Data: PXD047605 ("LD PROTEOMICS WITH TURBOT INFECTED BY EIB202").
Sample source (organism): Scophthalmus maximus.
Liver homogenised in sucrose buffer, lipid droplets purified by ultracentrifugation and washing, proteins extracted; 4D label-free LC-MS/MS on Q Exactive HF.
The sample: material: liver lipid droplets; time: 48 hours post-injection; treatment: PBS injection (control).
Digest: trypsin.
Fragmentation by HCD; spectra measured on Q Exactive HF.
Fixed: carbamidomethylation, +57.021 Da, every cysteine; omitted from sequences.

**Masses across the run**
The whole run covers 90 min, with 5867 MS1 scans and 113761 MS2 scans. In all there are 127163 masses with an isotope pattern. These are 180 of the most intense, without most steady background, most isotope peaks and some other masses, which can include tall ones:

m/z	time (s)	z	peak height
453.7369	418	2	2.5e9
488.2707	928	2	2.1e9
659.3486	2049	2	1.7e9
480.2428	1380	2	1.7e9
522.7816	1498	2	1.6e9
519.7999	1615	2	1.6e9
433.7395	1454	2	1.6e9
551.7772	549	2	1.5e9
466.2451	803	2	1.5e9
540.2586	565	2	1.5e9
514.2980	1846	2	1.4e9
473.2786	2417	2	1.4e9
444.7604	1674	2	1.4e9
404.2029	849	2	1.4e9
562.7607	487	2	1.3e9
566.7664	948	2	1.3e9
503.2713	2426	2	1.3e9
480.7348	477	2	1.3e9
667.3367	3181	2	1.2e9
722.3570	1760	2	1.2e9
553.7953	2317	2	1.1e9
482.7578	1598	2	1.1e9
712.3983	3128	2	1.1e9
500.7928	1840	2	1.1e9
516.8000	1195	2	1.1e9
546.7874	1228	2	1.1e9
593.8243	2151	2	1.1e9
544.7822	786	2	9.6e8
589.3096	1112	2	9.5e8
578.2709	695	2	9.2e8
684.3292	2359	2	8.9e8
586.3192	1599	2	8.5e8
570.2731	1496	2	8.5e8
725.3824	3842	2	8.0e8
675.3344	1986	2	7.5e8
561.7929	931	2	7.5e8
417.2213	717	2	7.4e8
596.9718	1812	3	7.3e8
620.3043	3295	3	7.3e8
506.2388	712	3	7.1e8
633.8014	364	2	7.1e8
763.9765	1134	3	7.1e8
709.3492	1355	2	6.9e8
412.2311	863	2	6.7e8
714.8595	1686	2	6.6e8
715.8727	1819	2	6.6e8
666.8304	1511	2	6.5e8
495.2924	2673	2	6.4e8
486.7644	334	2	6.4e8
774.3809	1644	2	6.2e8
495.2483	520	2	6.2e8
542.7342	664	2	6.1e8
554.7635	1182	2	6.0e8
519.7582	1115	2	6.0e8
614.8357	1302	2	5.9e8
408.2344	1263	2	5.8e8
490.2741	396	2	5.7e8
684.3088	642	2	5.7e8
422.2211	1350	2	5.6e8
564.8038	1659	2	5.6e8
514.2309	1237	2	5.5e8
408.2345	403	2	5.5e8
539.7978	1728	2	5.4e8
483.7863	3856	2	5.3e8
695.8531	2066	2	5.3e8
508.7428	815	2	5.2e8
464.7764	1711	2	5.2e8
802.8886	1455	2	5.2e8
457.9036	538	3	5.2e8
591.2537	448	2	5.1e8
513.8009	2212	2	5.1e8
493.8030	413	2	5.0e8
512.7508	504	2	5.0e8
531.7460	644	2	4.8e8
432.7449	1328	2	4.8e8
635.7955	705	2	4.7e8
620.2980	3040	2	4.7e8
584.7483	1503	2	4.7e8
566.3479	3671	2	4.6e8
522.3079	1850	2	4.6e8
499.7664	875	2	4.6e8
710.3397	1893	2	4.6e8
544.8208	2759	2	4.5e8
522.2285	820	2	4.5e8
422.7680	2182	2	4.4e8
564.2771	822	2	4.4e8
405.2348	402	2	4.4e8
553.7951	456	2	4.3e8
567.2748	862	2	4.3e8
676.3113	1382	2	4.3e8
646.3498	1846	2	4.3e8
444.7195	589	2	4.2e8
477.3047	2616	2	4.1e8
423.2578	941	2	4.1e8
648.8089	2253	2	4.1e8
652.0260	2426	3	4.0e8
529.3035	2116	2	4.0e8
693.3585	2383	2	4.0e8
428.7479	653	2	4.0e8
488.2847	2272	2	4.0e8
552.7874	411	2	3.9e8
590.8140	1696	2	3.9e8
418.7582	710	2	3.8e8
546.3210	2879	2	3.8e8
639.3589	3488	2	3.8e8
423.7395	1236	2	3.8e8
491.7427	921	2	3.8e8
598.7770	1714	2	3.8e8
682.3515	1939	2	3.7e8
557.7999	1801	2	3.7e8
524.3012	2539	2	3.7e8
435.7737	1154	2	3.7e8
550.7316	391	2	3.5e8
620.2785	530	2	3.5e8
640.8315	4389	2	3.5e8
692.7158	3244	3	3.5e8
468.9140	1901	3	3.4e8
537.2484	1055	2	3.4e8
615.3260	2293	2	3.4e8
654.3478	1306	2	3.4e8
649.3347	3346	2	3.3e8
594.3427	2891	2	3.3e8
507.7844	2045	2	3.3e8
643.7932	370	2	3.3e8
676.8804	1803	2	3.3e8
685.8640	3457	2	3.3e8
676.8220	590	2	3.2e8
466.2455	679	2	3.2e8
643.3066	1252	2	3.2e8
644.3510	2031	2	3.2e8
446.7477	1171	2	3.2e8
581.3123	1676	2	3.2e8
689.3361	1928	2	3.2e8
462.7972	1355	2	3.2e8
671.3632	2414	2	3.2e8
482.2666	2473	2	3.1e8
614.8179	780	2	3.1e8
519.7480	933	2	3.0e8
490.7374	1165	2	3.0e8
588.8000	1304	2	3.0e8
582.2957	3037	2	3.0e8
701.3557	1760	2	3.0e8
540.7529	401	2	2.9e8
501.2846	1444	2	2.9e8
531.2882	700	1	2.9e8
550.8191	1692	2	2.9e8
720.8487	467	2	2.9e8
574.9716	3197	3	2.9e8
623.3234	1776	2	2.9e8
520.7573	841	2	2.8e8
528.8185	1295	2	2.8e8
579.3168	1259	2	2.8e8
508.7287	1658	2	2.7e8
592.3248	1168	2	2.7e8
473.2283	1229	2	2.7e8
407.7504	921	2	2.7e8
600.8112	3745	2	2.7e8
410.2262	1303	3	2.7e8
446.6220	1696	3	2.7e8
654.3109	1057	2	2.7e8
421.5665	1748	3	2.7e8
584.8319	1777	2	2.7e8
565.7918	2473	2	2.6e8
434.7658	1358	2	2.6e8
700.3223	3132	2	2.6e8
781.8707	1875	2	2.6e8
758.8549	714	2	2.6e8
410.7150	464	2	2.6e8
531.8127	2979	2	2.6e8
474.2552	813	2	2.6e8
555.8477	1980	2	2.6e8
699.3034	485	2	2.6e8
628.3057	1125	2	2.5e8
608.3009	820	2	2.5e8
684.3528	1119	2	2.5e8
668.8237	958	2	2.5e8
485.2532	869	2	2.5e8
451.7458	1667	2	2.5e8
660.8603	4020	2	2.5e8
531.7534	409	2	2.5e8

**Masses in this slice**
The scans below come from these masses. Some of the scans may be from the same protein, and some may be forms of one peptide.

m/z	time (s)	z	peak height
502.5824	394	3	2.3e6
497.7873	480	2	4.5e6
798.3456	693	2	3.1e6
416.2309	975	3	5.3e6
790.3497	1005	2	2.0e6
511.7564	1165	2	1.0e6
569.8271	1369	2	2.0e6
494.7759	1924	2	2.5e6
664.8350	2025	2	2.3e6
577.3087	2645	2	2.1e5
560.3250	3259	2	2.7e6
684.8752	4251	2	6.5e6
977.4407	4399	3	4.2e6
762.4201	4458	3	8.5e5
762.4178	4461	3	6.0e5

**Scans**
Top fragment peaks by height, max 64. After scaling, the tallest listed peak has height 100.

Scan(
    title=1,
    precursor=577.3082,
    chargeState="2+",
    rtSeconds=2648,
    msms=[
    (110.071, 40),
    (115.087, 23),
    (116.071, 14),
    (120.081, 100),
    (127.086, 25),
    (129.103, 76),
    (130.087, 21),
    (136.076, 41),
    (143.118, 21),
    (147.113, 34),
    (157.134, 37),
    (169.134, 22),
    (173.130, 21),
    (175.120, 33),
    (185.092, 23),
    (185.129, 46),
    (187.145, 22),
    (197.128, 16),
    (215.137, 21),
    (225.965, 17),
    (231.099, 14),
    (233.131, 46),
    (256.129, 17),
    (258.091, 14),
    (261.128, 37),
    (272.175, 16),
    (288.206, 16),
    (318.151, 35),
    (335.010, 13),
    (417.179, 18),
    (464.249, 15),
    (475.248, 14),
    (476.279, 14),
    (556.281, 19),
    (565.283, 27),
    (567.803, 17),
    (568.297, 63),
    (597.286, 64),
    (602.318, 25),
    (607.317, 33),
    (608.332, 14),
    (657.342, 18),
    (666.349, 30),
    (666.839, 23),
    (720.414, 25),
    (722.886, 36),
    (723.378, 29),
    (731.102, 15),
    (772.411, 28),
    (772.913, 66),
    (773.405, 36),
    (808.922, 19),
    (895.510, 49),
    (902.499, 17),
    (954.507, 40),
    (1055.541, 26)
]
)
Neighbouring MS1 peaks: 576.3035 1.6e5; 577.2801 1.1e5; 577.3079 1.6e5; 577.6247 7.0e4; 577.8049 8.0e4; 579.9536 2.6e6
Peptide: unidentified

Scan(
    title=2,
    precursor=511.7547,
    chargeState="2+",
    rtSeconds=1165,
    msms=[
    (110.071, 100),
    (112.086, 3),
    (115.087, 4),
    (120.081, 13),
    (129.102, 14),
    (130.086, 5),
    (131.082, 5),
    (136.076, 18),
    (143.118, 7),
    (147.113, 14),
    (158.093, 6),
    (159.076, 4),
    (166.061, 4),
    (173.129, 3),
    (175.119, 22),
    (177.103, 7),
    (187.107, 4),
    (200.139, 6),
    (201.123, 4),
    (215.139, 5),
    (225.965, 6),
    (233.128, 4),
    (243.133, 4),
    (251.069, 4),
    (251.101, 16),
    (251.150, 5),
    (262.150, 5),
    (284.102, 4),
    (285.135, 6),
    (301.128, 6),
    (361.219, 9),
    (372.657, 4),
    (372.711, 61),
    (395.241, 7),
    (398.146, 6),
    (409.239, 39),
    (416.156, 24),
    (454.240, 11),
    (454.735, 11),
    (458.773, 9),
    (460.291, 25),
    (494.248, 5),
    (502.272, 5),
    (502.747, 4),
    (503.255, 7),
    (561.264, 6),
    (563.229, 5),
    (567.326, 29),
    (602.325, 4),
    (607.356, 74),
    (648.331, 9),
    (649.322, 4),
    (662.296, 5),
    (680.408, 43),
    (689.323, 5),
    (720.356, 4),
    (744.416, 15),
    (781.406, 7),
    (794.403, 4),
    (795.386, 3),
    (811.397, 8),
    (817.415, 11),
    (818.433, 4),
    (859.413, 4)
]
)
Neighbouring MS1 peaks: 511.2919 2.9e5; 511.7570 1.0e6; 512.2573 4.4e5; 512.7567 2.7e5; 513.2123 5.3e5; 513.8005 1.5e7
Peptide: DYHFVVSR
Posterior probability: 99%
Matched peaks:
- 110.071: immonium H
- 112.086: immonium R-NH3
- 120.081: immonium F
- 136.076: immonium Y
- 158.093: y1-NH3
- 175.119: y1
- 187.107: int. VS
- 251.101: a2
- 262.150: y2
- 285.135: int. HF
- 301.128: int. YH
- 361.219: y3
- 372.711: y6++
- 398.146: b3-H2O
- 416.156: b3
- 454.240: y7++
- 460.291: y4
- 502.747: parent-H2O++
- 563.229: b4
- 607.356: y5
- 662.296: b5
- 744.416: y6

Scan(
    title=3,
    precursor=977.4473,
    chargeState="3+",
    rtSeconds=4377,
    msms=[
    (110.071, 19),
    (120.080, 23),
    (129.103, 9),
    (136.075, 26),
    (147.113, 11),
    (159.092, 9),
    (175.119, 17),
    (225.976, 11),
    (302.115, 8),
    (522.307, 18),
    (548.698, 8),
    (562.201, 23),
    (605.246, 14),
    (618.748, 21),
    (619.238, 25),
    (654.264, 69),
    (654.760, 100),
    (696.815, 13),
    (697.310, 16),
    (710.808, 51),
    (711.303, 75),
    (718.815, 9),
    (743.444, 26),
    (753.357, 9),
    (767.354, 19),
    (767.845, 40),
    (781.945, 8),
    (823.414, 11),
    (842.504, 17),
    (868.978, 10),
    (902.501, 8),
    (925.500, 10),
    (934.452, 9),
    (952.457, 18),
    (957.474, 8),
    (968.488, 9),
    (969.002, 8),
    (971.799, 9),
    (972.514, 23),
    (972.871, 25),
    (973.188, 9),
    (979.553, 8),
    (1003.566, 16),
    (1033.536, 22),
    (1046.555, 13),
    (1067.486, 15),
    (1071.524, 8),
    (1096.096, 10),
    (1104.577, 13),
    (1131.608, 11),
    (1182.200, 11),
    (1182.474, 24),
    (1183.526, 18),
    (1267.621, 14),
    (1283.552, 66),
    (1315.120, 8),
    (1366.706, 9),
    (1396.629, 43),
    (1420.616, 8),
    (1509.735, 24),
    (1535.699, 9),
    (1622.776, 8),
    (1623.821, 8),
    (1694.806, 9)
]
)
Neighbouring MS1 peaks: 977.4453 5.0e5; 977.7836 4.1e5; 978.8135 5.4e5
Peptide: unidentified

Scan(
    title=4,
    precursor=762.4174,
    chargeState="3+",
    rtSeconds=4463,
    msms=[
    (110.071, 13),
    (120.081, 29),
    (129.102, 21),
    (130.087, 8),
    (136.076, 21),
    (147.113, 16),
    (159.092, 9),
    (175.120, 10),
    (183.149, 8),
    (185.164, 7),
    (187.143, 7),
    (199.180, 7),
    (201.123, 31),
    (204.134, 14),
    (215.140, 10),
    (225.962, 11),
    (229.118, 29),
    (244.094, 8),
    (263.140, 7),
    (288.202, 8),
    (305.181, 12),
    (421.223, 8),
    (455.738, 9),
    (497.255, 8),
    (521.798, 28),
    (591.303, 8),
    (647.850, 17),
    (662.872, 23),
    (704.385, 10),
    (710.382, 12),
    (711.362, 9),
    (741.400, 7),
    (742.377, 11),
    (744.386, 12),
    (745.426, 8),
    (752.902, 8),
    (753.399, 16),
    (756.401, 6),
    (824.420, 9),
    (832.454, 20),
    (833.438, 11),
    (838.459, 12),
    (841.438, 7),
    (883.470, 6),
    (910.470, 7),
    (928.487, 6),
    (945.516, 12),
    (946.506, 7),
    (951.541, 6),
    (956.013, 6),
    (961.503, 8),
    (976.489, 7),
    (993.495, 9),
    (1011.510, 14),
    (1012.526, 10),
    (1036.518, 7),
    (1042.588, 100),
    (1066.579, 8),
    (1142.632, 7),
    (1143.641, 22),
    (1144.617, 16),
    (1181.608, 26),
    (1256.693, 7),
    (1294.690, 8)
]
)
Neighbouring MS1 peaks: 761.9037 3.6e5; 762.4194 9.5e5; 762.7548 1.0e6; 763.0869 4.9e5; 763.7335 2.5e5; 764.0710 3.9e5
Peptide: QDLASLNVSTLTPLSQEIISR
Posterior probability: 90%
Matched peaks:
- 175.120: y1
- 244.094: b2
- 521.798: y9++
- 742.377: b7
- 745.426: y6
- 824.420: b8-NH3
- 832.454: y7
- 841.438: b8
- 910.470: b9-H2O
- 928.487: b9
- 1011.510: b10-H2O
- 1042.588: y9
- 1143.641: y10

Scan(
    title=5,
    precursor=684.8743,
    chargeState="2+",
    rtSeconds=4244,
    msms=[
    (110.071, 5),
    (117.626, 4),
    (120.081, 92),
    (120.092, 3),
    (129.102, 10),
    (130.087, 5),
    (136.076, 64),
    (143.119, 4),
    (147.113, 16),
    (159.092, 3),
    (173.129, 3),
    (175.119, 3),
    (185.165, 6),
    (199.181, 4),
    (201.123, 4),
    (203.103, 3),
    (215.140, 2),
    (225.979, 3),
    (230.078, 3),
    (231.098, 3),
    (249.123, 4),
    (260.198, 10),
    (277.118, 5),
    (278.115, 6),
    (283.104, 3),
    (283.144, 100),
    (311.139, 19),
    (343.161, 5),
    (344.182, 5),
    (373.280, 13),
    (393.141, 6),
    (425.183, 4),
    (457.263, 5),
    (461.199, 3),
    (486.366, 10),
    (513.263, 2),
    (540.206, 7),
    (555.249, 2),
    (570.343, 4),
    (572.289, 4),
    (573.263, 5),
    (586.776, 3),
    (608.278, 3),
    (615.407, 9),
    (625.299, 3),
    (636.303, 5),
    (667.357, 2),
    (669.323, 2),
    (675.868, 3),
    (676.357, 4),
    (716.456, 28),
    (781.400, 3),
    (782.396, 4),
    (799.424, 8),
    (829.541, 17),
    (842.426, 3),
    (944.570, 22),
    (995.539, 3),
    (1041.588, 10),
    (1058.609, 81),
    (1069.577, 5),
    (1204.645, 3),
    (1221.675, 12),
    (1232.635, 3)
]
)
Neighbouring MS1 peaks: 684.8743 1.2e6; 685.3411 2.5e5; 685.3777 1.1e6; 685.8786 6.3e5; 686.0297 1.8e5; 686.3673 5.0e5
Peptide: FYNDLTEILLK
Posterior probability: 99%
Matched peaks:
- 120.081: immonium F
- 129.102: y1-H2O
- 130.087: y1-NH3
- 136.076: immonium Y
- 147.113: y1
- 203.103: int. TE-CO
- 215.140: int. LT
- 230.078: int. ND
- 231.098: int. TE
- 260.198: y2
- 278.115: int. YN
- 283.144: a2
- 311.139: b2
- 343.161: int. NDL
- 344.182: int. LTE
- 373.280: y3
- 393.141: int. YND
- 425.183: b3
- 457.263: int. LTEI
- 486.366: y4
- 540.206: b4
- 615.407: y5
- 675.868: parent-H2O++
- 676.357: parent-NH3++
- 716.456: y6
- 829.541: y7
- 944.570: y8
- 1041.588: y9-NH3
- 1058.609: y9
- 1221.675: y10

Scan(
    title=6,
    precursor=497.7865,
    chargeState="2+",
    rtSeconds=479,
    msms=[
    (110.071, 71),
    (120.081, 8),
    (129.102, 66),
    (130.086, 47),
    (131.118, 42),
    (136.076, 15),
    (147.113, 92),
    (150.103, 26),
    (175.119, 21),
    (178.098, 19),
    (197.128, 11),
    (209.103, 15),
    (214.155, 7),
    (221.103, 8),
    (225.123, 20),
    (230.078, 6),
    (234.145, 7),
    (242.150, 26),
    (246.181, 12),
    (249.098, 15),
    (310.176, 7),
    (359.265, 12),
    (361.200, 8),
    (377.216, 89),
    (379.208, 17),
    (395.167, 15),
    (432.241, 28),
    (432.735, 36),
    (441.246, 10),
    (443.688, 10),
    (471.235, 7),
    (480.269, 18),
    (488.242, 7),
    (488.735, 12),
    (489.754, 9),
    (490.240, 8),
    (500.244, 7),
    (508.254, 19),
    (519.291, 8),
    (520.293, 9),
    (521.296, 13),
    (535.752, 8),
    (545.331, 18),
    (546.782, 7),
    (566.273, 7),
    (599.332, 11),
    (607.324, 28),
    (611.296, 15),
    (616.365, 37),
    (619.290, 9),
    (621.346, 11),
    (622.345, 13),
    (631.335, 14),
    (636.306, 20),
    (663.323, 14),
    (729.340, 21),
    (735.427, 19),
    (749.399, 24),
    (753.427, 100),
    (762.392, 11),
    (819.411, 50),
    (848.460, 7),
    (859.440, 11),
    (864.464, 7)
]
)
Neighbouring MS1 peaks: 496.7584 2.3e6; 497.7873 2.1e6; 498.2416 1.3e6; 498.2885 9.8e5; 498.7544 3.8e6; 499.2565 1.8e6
Peptide: LQHAADLVK
Posterior probability: 99%
Matched peaks:
- 110.071: immonium H
- 129.102: y1-H2O
- 130.086: y1-NH3
- 147.113: y1
- 209.103: int. HA
- 214.155: a2
- 225.123: b2-NH3
- 242.150: b2
- 246.181: y2
- 359.265: y3
- 361.200: b3-H2O
- 377.216: y7++
- 379.208: b3
- 395.167: int. HAAD
- 432.241: b4-H2O
- 432.735: y8-NH3++
- 441.246: y8++
- 545.331: y5
- 599.332: y6-NH3
- 616.365: y6
- 619.290: b6-NH3
- 636.306: b6
- 749.399: b7
- 753.427: y7
- 848.460: b8
- 864.464: y8-NH3

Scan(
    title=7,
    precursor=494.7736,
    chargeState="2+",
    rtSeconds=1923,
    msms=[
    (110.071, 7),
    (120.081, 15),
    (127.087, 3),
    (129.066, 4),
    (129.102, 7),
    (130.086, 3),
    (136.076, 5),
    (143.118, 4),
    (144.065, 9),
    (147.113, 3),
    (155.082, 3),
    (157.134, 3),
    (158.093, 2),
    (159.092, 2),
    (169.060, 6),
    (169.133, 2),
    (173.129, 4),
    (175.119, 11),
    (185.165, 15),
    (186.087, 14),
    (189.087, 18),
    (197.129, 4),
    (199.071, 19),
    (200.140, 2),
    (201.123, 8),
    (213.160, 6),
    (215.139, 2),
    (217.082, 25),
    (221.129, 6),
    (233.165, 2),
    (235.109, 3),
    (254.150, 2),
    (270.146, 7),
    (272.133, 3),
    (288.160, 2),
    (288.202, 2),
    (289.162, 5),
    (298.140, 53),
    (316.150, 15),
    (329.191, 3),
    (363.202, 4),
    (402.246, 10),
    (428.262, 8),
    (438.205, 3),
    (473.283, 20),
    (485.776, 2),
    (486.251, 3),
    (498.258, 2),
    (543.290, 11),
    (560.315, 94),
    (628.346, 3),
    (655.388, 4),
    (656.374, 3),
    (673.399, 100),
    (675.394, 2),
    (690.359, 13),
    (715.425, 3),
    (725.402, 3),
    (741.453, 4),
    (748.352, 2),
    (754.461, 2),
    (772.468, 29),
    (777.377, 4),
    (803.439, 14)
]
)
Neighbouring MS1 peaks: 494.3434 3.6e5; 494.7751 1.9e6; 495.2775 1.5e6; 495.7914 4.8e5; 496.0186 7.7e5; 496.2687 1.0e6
Peptide: DTVLSALNR
Posterior probability: 99%
Matched peaks:
- 158.093: y1-NH3
- 173.129: int. TV-CO
- 175.119: y1
- 185.165: int. VL-CO
- 189.087: a2
- 199.071: b2-H2O
- 201.123: int. TV
- 213.160: int. VL
- 217.082: b2
- 272.133: y2-NH3
- 289.162: y2
- 298.140: b3-H2O
- 316.150: b3
- 402.246: y3
- 473.283: y4
- 498.258: b5-H2O
- 543.290: y5-NH3
- 560.315: y5
- 655.388: y6-H2O
- 656.374: y6-NH3
- 673.399: y6
- 754.461: y7-H2O
- 772.468: y7
Apparently also in the isolation window: GQLFDVGPR, 2+, precursor 494.76. Ions: b2 186.087, y3 329.191, y4 428.262, y6 690.359, y7 803.439

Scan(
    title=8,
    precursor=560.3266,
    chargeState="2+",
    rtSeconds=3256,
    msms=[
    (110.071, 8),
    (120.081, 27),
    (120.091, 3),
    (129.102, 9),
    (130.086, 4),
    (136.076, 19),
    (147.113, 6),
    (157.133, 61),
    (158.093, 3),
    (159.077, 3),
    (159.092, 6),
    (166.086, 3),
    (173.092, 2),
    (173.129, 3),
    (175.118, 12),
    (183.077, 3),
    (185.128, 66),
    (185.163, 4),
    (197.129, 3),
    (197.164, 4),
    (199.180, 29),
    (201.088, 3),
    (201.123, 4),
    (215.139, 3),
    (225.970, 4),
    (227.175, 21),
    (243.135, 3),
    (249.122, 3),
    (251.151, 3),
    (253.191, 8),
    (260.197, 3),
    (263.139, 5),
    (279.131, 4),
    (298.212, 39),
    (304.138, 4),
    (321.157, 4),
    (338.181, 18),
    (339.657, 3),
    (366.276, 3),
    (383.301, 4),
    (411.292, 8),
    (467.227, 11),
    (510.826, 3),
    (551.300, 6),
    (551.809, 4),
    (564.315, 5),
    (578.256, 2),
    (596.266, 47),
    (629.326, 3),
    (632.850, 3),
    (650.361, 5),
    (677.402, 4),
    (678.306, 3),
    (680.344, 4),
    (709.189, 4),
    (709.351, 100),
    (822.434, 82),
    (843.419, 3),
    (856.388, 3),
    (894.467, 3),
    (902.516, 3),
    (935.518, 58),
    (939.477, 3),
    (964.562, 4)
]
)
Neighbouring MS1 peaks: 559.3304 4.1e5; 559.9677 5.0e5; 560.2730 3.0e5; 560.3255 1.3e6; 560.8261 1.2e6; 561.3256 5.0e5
Peptide: ALLLLEEYR
Posterior probability: 99%
Matched peaks:
- 136.076: immonium Y
- 157.133: a2
- 158.093: y1-NH3
- 175.118: y1
- 185.128: b2
- 199.180: int. LL-CO
- 215.139: int. LE-CO
- 227.175: int. LL
- 243.135: int. LE
- 298.212: b3
- 321.157: y2-NH3
- 338.181: y2
- 383.301: a4
- 411.292: b4
- 467.227: y3
- 551.809: parent-NH3++
- 578.256: y4-H2O
- 596.266: y4
- 709.351: y5
- 822.434: y6
- 935.518: y7

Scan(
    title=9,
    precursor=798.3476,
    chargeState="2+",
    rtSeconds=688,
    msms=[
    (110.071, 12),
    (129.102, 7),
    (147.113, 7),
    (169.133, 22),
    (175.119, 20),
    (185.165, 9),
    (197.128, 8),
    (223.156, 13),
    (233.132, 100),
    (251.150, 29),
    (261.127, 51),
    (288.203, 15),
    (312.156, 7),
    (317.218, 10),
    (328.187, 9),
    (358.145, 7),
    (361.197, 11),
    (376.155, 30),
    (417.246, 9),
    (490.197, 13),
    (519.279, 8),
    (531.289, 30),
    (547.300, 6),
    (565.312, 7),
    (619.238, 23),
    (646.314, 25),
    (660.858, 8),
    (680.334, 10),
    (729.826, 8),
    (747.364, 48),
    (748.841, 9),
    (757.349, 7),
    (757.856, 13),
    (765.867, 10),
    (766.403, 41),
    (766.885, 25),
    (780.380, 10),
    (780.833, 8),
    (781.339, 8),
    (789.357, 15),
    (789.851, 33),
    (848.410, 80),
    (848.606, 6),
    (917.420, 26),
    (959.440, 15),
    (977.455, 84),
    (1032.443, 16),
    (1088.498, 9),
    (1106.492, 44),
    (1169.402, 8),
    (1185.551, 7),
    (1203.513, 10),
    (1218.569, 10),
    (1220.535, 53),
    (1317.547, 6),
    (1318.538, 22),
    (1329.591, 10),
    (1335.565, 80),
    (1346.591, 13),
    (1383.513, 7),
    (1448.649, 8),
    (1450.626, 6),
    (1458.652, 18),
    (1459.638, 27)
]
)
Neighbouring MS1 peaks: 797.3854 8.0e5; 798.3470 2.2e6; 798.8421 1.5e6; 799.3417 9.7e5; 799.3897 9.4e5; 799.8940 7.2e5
Peptide: M(+15.99)LDNEETTDNELR
Posterior probability: 99%
Matched peaks:
- 175.119: y1
- 197.128: b2-CH4SO
- 233.132: a2
- 261.127: b2
- 288.203: y2
- 312.156: b3-CH4SO
- 358.145: b3-H2O
- 376.155: b3
- 417.246: y3
- 490.197: b4
- 531.289: y4
- 619.238: b5
- 646.314: y5
- 747.364: y6
- 848.410: y7
- 959.440: y8-H2O
- 977.455: y8
- 1106.492: y9
- 1203.513: y10-NH3
- 1220.535: y10
- 1317.547: y11-H2O
- 1318.538: y11-NH3
- 1335.565: y11
- 1448.649: y12

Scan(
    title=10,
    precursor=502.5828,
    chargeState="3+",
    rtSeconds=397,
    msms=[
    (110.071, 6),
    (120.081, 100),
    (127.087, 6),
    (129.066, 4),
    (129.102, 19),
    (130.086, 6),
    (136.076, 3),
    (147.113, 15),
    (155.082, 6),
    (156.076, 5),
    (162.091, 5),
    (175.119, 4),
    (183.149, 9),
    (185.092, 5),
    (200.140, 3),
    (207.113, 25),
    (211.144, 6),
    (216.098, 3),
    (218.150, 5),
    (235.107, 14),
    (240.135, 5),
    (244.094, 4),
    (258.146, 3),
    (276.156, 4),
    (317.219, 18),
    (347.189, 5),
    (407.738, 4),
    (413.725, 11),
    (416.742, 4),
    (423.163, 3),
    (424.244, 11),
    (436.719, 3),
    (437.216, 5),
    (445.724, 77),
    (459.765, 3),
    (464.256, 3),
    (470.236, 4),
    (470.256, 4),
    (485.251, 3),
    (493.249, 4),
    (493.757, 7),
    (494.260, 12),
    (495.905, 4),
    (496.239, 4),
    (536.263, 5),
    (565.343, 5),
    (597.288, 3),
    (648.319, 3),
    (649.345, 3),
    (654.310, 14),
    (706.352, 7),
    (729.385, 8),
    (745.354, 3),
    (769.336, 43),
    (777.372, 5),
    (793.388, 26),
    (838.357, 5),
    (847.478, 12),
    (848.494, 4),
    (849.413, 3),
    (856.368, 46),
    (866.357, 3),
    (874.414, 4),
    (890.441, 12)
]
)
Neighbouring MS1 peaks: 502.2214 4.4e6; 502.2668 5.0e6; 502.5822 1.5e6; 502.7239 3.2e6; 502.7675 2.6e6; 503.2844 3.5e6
Peptide: AGDESGAAPGQPHLAK
Posterior probability: 90%
Matched peaks:
- 110.071: immonium H
- 129.066: b2
- 129.102: y1-H2O
- 130.086: y1-NH3
- 147.113: y1
- 200.140: y2-H2O
- 216.098: a3
- 218.150: y2
- 244.094: b3
- 424.244: y8++
- 459.765: y9++
- 565.343: y5
- 847.478: y8
Apparently also in the isolation window: LPSNQAM(+15.99)VK, 2+, precursor 502.27. Ions: b2 211.144, y4 464.256, y6 706.352, y7 793.388, y8 890.441

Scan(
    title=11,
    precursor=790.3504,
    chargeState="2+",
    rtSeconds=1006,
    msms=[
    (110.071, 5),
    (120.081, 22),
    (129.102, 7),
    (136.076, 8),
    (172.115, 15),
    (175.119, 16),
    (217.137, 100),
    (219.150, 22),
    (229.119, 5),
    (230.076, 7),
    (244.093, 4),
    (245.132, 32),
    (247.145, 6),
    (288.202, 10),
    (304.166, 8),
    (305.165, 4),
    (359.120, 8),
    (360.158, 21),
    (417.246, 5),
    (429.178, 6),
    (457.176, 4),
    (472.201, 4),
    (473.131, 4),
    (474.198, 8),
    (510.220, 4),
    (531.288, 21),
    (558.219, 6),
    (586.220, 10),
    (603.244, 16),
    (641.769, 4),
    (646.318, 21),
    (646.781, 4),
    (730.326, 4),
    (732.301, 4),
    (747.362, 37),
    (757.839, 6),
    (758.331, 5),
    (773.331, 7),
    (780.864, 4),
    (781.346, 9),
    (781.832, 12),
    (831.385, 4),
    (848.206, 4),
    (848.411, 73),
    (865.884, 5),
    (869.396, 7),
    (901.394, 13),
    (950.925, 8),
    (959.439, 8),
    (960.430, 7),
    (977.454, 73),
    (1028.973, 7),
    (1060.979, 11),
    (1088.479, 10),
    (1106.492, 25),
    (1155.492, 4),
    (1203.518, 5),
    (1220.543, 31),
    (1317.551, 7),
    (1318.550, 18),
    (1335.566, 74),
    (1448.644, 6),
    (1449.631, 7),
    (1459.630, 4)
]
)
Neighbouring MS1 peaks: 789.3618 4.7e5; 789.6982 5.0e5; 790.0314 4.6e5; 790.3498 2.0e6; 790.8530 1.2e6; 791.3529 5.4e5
Against scan 9, this peptide measures about 15.99 Da lighter. The peaks in common include that scan's y5, y6, y7, y8, y9, y10, y11 and y12. Shifted by that mass: scan 9's b2 to 245.132, b3 to 360.158, b4 to 474.198, b5 to 603.244.
Peptide: MLDNEETTDNELR
Posterior probability: 99%
Matched peaks:
- 175.119: y1
- 217.137: a2
- 229.119: int. LD
- 230.076: int. DN
- 244.093: int. NE
- 245.132: b2
- 288.202: y2
- 359.120: int. DNE
- 360.158: b3
- 417.246: y3
- 457.176: b4-NH3
- 472.201: int. LDNE
- 474.198: b4
- 531.288: y4
- 586.220: b5-NH3
- 603.244: b5
- 646.318: y5
- 747.362: y6
- 781.346: parent-H2O++
- 781.832: parent-NH3++
- 831.385: y7-NH3
- 848.411: y7
- 959.439: y8-H2O
- 960.430: y8-NH3
- 977.454: y8
- 1088.479: y9-H2O
- 1106.492: y9
- 1203.518: y10-NH3
- 1220.543: y10
- 1317.551: y11-H2O
- 1318.550: y11-NH3
- 1335.566: y11
- 1448.644: y12

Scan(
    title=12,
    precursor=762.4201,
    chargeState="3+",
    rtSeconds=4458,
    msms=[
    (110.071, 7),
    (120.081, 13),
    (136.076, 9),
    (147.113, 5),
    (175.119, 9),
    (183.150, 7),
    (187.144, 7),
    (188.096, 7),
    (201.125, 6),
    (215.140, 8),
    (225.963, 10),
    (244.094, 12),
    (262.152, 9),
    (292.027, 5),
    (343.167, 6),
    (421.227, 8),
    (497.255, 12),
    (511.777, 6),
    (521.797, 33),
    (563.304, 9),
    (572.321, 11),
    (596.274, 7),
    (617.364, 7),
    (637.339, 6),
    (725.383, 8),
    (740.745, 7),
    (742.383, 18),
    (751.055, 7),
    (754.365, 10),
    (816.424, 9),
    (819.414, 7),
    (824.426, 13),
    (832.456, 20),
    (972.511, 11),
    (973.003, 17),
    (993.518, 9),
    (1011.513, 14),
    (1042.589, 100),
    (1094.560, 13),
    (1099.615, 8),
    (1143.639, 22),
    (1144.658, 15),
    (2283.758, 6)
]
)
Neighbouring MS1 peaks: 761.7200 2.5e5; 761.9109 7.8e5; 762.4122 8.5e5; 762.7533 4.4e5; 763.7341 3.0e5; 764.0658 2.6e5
Same precursor as scan 4 and at about the same time. Recurring here: that scan's b2, b7, y1, y7, y9, y9++ and y10.
Peptide: QDLASLNVSTLTPLSQEIISR
Posterior probability: 90%
Matched peaks:
- 175.119: y1
- 187.144: int. TL-CO
- 201.125: int. SL
- 215.140: int. TL
- 244.094: b2
- 262.152: y2
- 521.797: y9++
- 572.321: y10++
- 617.364: y5
- 742.383: b7
- 824.426: b8-NH3
- 832.456: y7
- 1011.513: b10-H2O
- 1042.589: y9
- 1143.639: y10

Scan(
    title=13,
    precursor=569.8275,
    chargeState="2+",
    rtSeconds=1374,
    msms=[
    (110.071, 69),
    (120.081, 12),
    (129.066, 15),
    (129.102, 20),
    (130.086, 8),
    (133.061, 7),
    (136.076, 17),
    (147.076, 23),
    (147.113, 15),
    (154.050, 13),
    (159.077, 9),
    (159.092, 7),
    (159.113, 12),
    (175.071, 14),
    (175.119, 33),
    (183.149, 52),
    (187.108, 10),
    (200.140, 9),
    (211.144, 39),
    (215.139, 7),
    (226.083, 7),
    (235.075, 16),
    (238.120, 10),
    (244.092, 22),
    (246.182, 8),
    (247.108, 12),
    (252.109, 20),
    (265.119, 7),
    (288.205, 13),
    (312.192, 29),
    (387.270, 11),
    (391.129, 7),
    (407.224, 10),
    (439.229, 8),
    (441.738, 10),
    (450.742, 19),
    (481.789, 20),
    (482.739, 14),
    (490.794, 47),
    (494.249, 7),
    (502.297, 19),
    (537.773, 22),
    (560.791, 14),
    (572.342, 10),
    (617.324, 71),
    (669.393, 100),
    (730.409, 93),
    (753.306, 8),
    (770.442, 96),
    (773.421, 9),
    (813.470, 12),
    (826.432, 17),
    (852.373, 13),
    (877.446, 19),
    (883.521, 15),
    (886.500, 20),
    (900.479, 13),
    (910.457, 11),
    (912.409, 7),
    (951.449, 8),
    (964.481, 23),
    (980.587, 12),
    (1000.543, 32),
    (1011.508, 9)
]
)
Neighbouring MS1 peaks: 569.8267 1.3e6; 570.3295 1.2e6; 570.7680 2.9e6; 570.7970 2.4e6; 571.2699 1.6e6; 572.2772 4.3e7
Peptide: ASPITPPLSQK
Posterior probability: 98%
Matched peaks:
- 129.102: y1-H2O
- 130.086: y1-NH3
- 147.113: y1
- 159.077: b2
- 238.120: b3-H2O
- 312.192: int. PIT
- 481.789: y9-H2O++
- 490.794: y9++
- 572.342: y5
- 669.393: y6
- 770.442: y7
- 883.521: y8
- 980.587: y9
Apparently also in the isolation window: SSSM(+15.99)LDDVIR, 2+, precursor 569.77. Ions: b2 175.071, y1 175.119, y2 288.205, y3 387.270, y4 502.297, y5 617.324, y6 730.409, y7 877.446, y8 964.481

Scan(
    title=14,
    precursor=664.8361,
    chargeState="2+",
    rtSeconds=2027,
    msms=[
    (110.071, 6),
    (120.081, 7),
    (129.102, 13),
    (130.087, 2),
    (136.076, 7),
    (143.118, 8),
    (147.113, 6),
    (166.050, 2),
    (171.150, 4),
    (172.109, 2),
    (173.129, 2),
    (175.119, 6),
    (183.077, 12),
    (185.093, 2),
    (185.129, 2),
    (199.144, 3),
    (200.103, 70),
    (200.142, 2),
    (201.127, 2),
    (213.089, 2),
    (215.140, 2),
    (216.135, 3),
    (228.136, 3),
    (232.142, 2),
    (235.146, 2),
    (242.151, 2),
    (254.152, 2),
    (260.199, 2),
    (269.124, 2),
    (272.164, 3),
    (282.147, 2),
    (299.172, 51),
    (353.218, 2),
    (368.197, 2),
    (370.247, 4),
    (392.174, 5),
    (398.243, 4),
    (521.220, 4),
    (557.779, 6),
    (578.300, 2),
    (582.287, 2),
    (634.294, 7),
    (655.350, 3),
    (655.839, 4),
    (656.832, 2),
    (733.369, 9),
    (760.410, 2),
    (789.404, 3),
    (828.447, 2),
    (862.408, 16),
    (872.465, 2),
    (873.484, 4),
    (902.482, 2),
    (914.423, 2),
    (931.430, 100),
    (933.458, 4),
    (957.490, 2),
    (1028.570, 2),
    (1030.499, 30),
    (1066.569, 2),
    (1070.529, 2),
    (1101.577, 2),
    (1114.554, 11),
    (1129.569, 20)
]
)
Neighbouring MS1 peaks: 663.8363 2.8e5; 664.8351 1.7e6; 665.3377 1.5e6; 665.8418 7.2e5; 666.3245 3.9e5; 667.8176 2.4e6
Peptide: LAGGPADLCGELR
Posterior probability: 99%
Matched peaks:
- 175.119: y1
- 185.129: b2
- 242.151: b3
- 299.172: b4
- 582.287: b7
- 634.294: y5
- 655.839: parent-H2O++
- 862.408: y7
- 933.458: y8
- 1030.499: y9

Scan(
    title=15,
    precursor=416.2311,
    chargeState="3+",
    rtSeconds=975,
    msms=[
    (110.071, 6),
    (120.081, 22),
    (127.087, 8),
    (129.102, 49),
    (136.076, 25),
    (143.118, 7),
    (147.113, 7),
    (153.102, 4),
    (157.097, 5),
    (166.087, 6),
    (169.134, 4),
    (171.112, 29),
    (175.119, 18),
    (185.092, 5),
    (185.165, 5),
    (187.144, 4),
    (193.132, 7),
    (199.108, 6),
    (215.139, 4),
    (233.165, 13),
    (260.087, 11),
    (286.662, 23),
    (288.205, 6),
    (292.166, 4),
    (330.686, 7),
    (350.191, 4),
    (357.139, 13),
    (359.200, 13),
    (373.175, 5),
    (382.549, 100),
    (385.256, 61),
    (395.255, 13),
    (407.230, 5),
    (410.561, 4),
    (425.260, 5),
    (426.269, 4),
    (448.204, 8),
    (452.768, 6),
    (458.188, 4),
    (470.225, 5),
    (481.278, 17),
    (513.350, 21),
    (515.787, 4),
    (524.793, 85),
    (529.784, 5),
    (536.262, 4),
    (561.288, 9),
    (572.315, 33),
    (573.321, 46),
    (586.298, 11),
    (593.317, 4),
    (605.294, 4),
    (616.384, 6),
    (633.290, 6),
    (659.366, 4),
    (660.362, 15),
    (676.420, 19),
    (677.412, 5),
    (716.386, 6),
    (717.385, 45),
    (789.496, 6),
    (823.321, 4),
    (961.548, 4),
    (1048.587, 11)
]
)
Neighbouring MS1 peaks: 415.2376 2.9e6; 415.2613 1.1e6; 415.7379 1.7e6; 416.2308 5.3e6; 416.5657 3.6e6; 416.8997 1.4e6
Peptide: TPSGDLYKPLR
Posterior probability: 99%
Matched peaks:
- 136.076: immonium Y
- 157.097: int. PS-CO
- 171.112: a2
- 175.119: y1
- 185.092: int. PS
- 193.132: y3++
- 199.108: b2
- 260.087: int. SGD
- 288.205: y2
- 292.166: int. YK
- 357.139: int. PSGD
- 373.175: int. SGDL
- 382.549: y10+++
- 385.256: y3
- 395.255: y6++
- 410.561: parent-NH3+++
- 452.768: y7++
- 458.188: b5
- 470.225: int. PSGDL
- 481.278: y8++
- 513.350: y4
- 515.787: y9-H2O++
- 524.793: y9++
- 573.321: y10++
- 633.290: int. PSGDLY
- 676.420: y5
- 789.496: y6
- 961.548: y8
- 1048.587: y9

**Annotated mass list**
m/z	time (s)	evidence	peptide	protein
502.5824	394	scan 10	AGDESGAAPGQPHLAK	EIF2S3
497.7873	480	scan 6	LQHAADLVK	pdcd6ip
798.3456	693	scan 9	M(+15.99)LDNEETTDNELR	pdcd6ip
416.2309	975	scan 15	TPSGDLYKPLR	pdcd6ip
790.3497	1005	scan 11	MLDNEETTDNELR	pdcd6ip
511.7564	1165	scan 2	DYHFVVSR	a variant or close relative of Disks large homolog 1 (A0A8D3DQY7)
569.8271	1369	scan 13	ASPITPPLSQK	pdcd6ip
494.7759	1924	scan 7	DTVLSALNR	pdcd6ip
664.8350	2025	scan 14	LAGGPADLCGELR	Disks large homolog 1 (A0A8D3DQY7)
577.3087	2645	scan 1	no label	-
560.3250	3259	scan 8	ALLLLEEYR	Disks large homolog 1 (A0A8D3DQY7)
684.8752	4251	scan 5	FYNDLTEILLK	pdcd6ip
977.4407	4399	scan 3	no label	-
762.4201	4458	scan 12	QDLASLNVSTLTPLSQEIISR	EIF2S3
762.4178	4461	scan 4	QDLASLNVSTLTPLSQEIISR	EIF2S3

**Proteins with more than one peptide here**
- Scans 2, 8 and 14: 3 peptides of Disks large homolog 1 (LOC118310712, A0A8D3DQY7) or of its close relatives.
- Scans 4, 10 and 12: 2 peptides of protein-synthesizing GTPase (EIF2S3, A0A8D3ADT3). These scans cover residues 2-38 of its 472 residues.
- Scans 5, 6, 7, 9, 11, 13 and 15: 6 peptides of Programmed cell death 6-interacting protein (pdcd6ip, A0A8D3AFK4). These scans cover residues 164-172, 281-289, 344-354, 461-473, 483-493 and 680-690 of its 876 residues.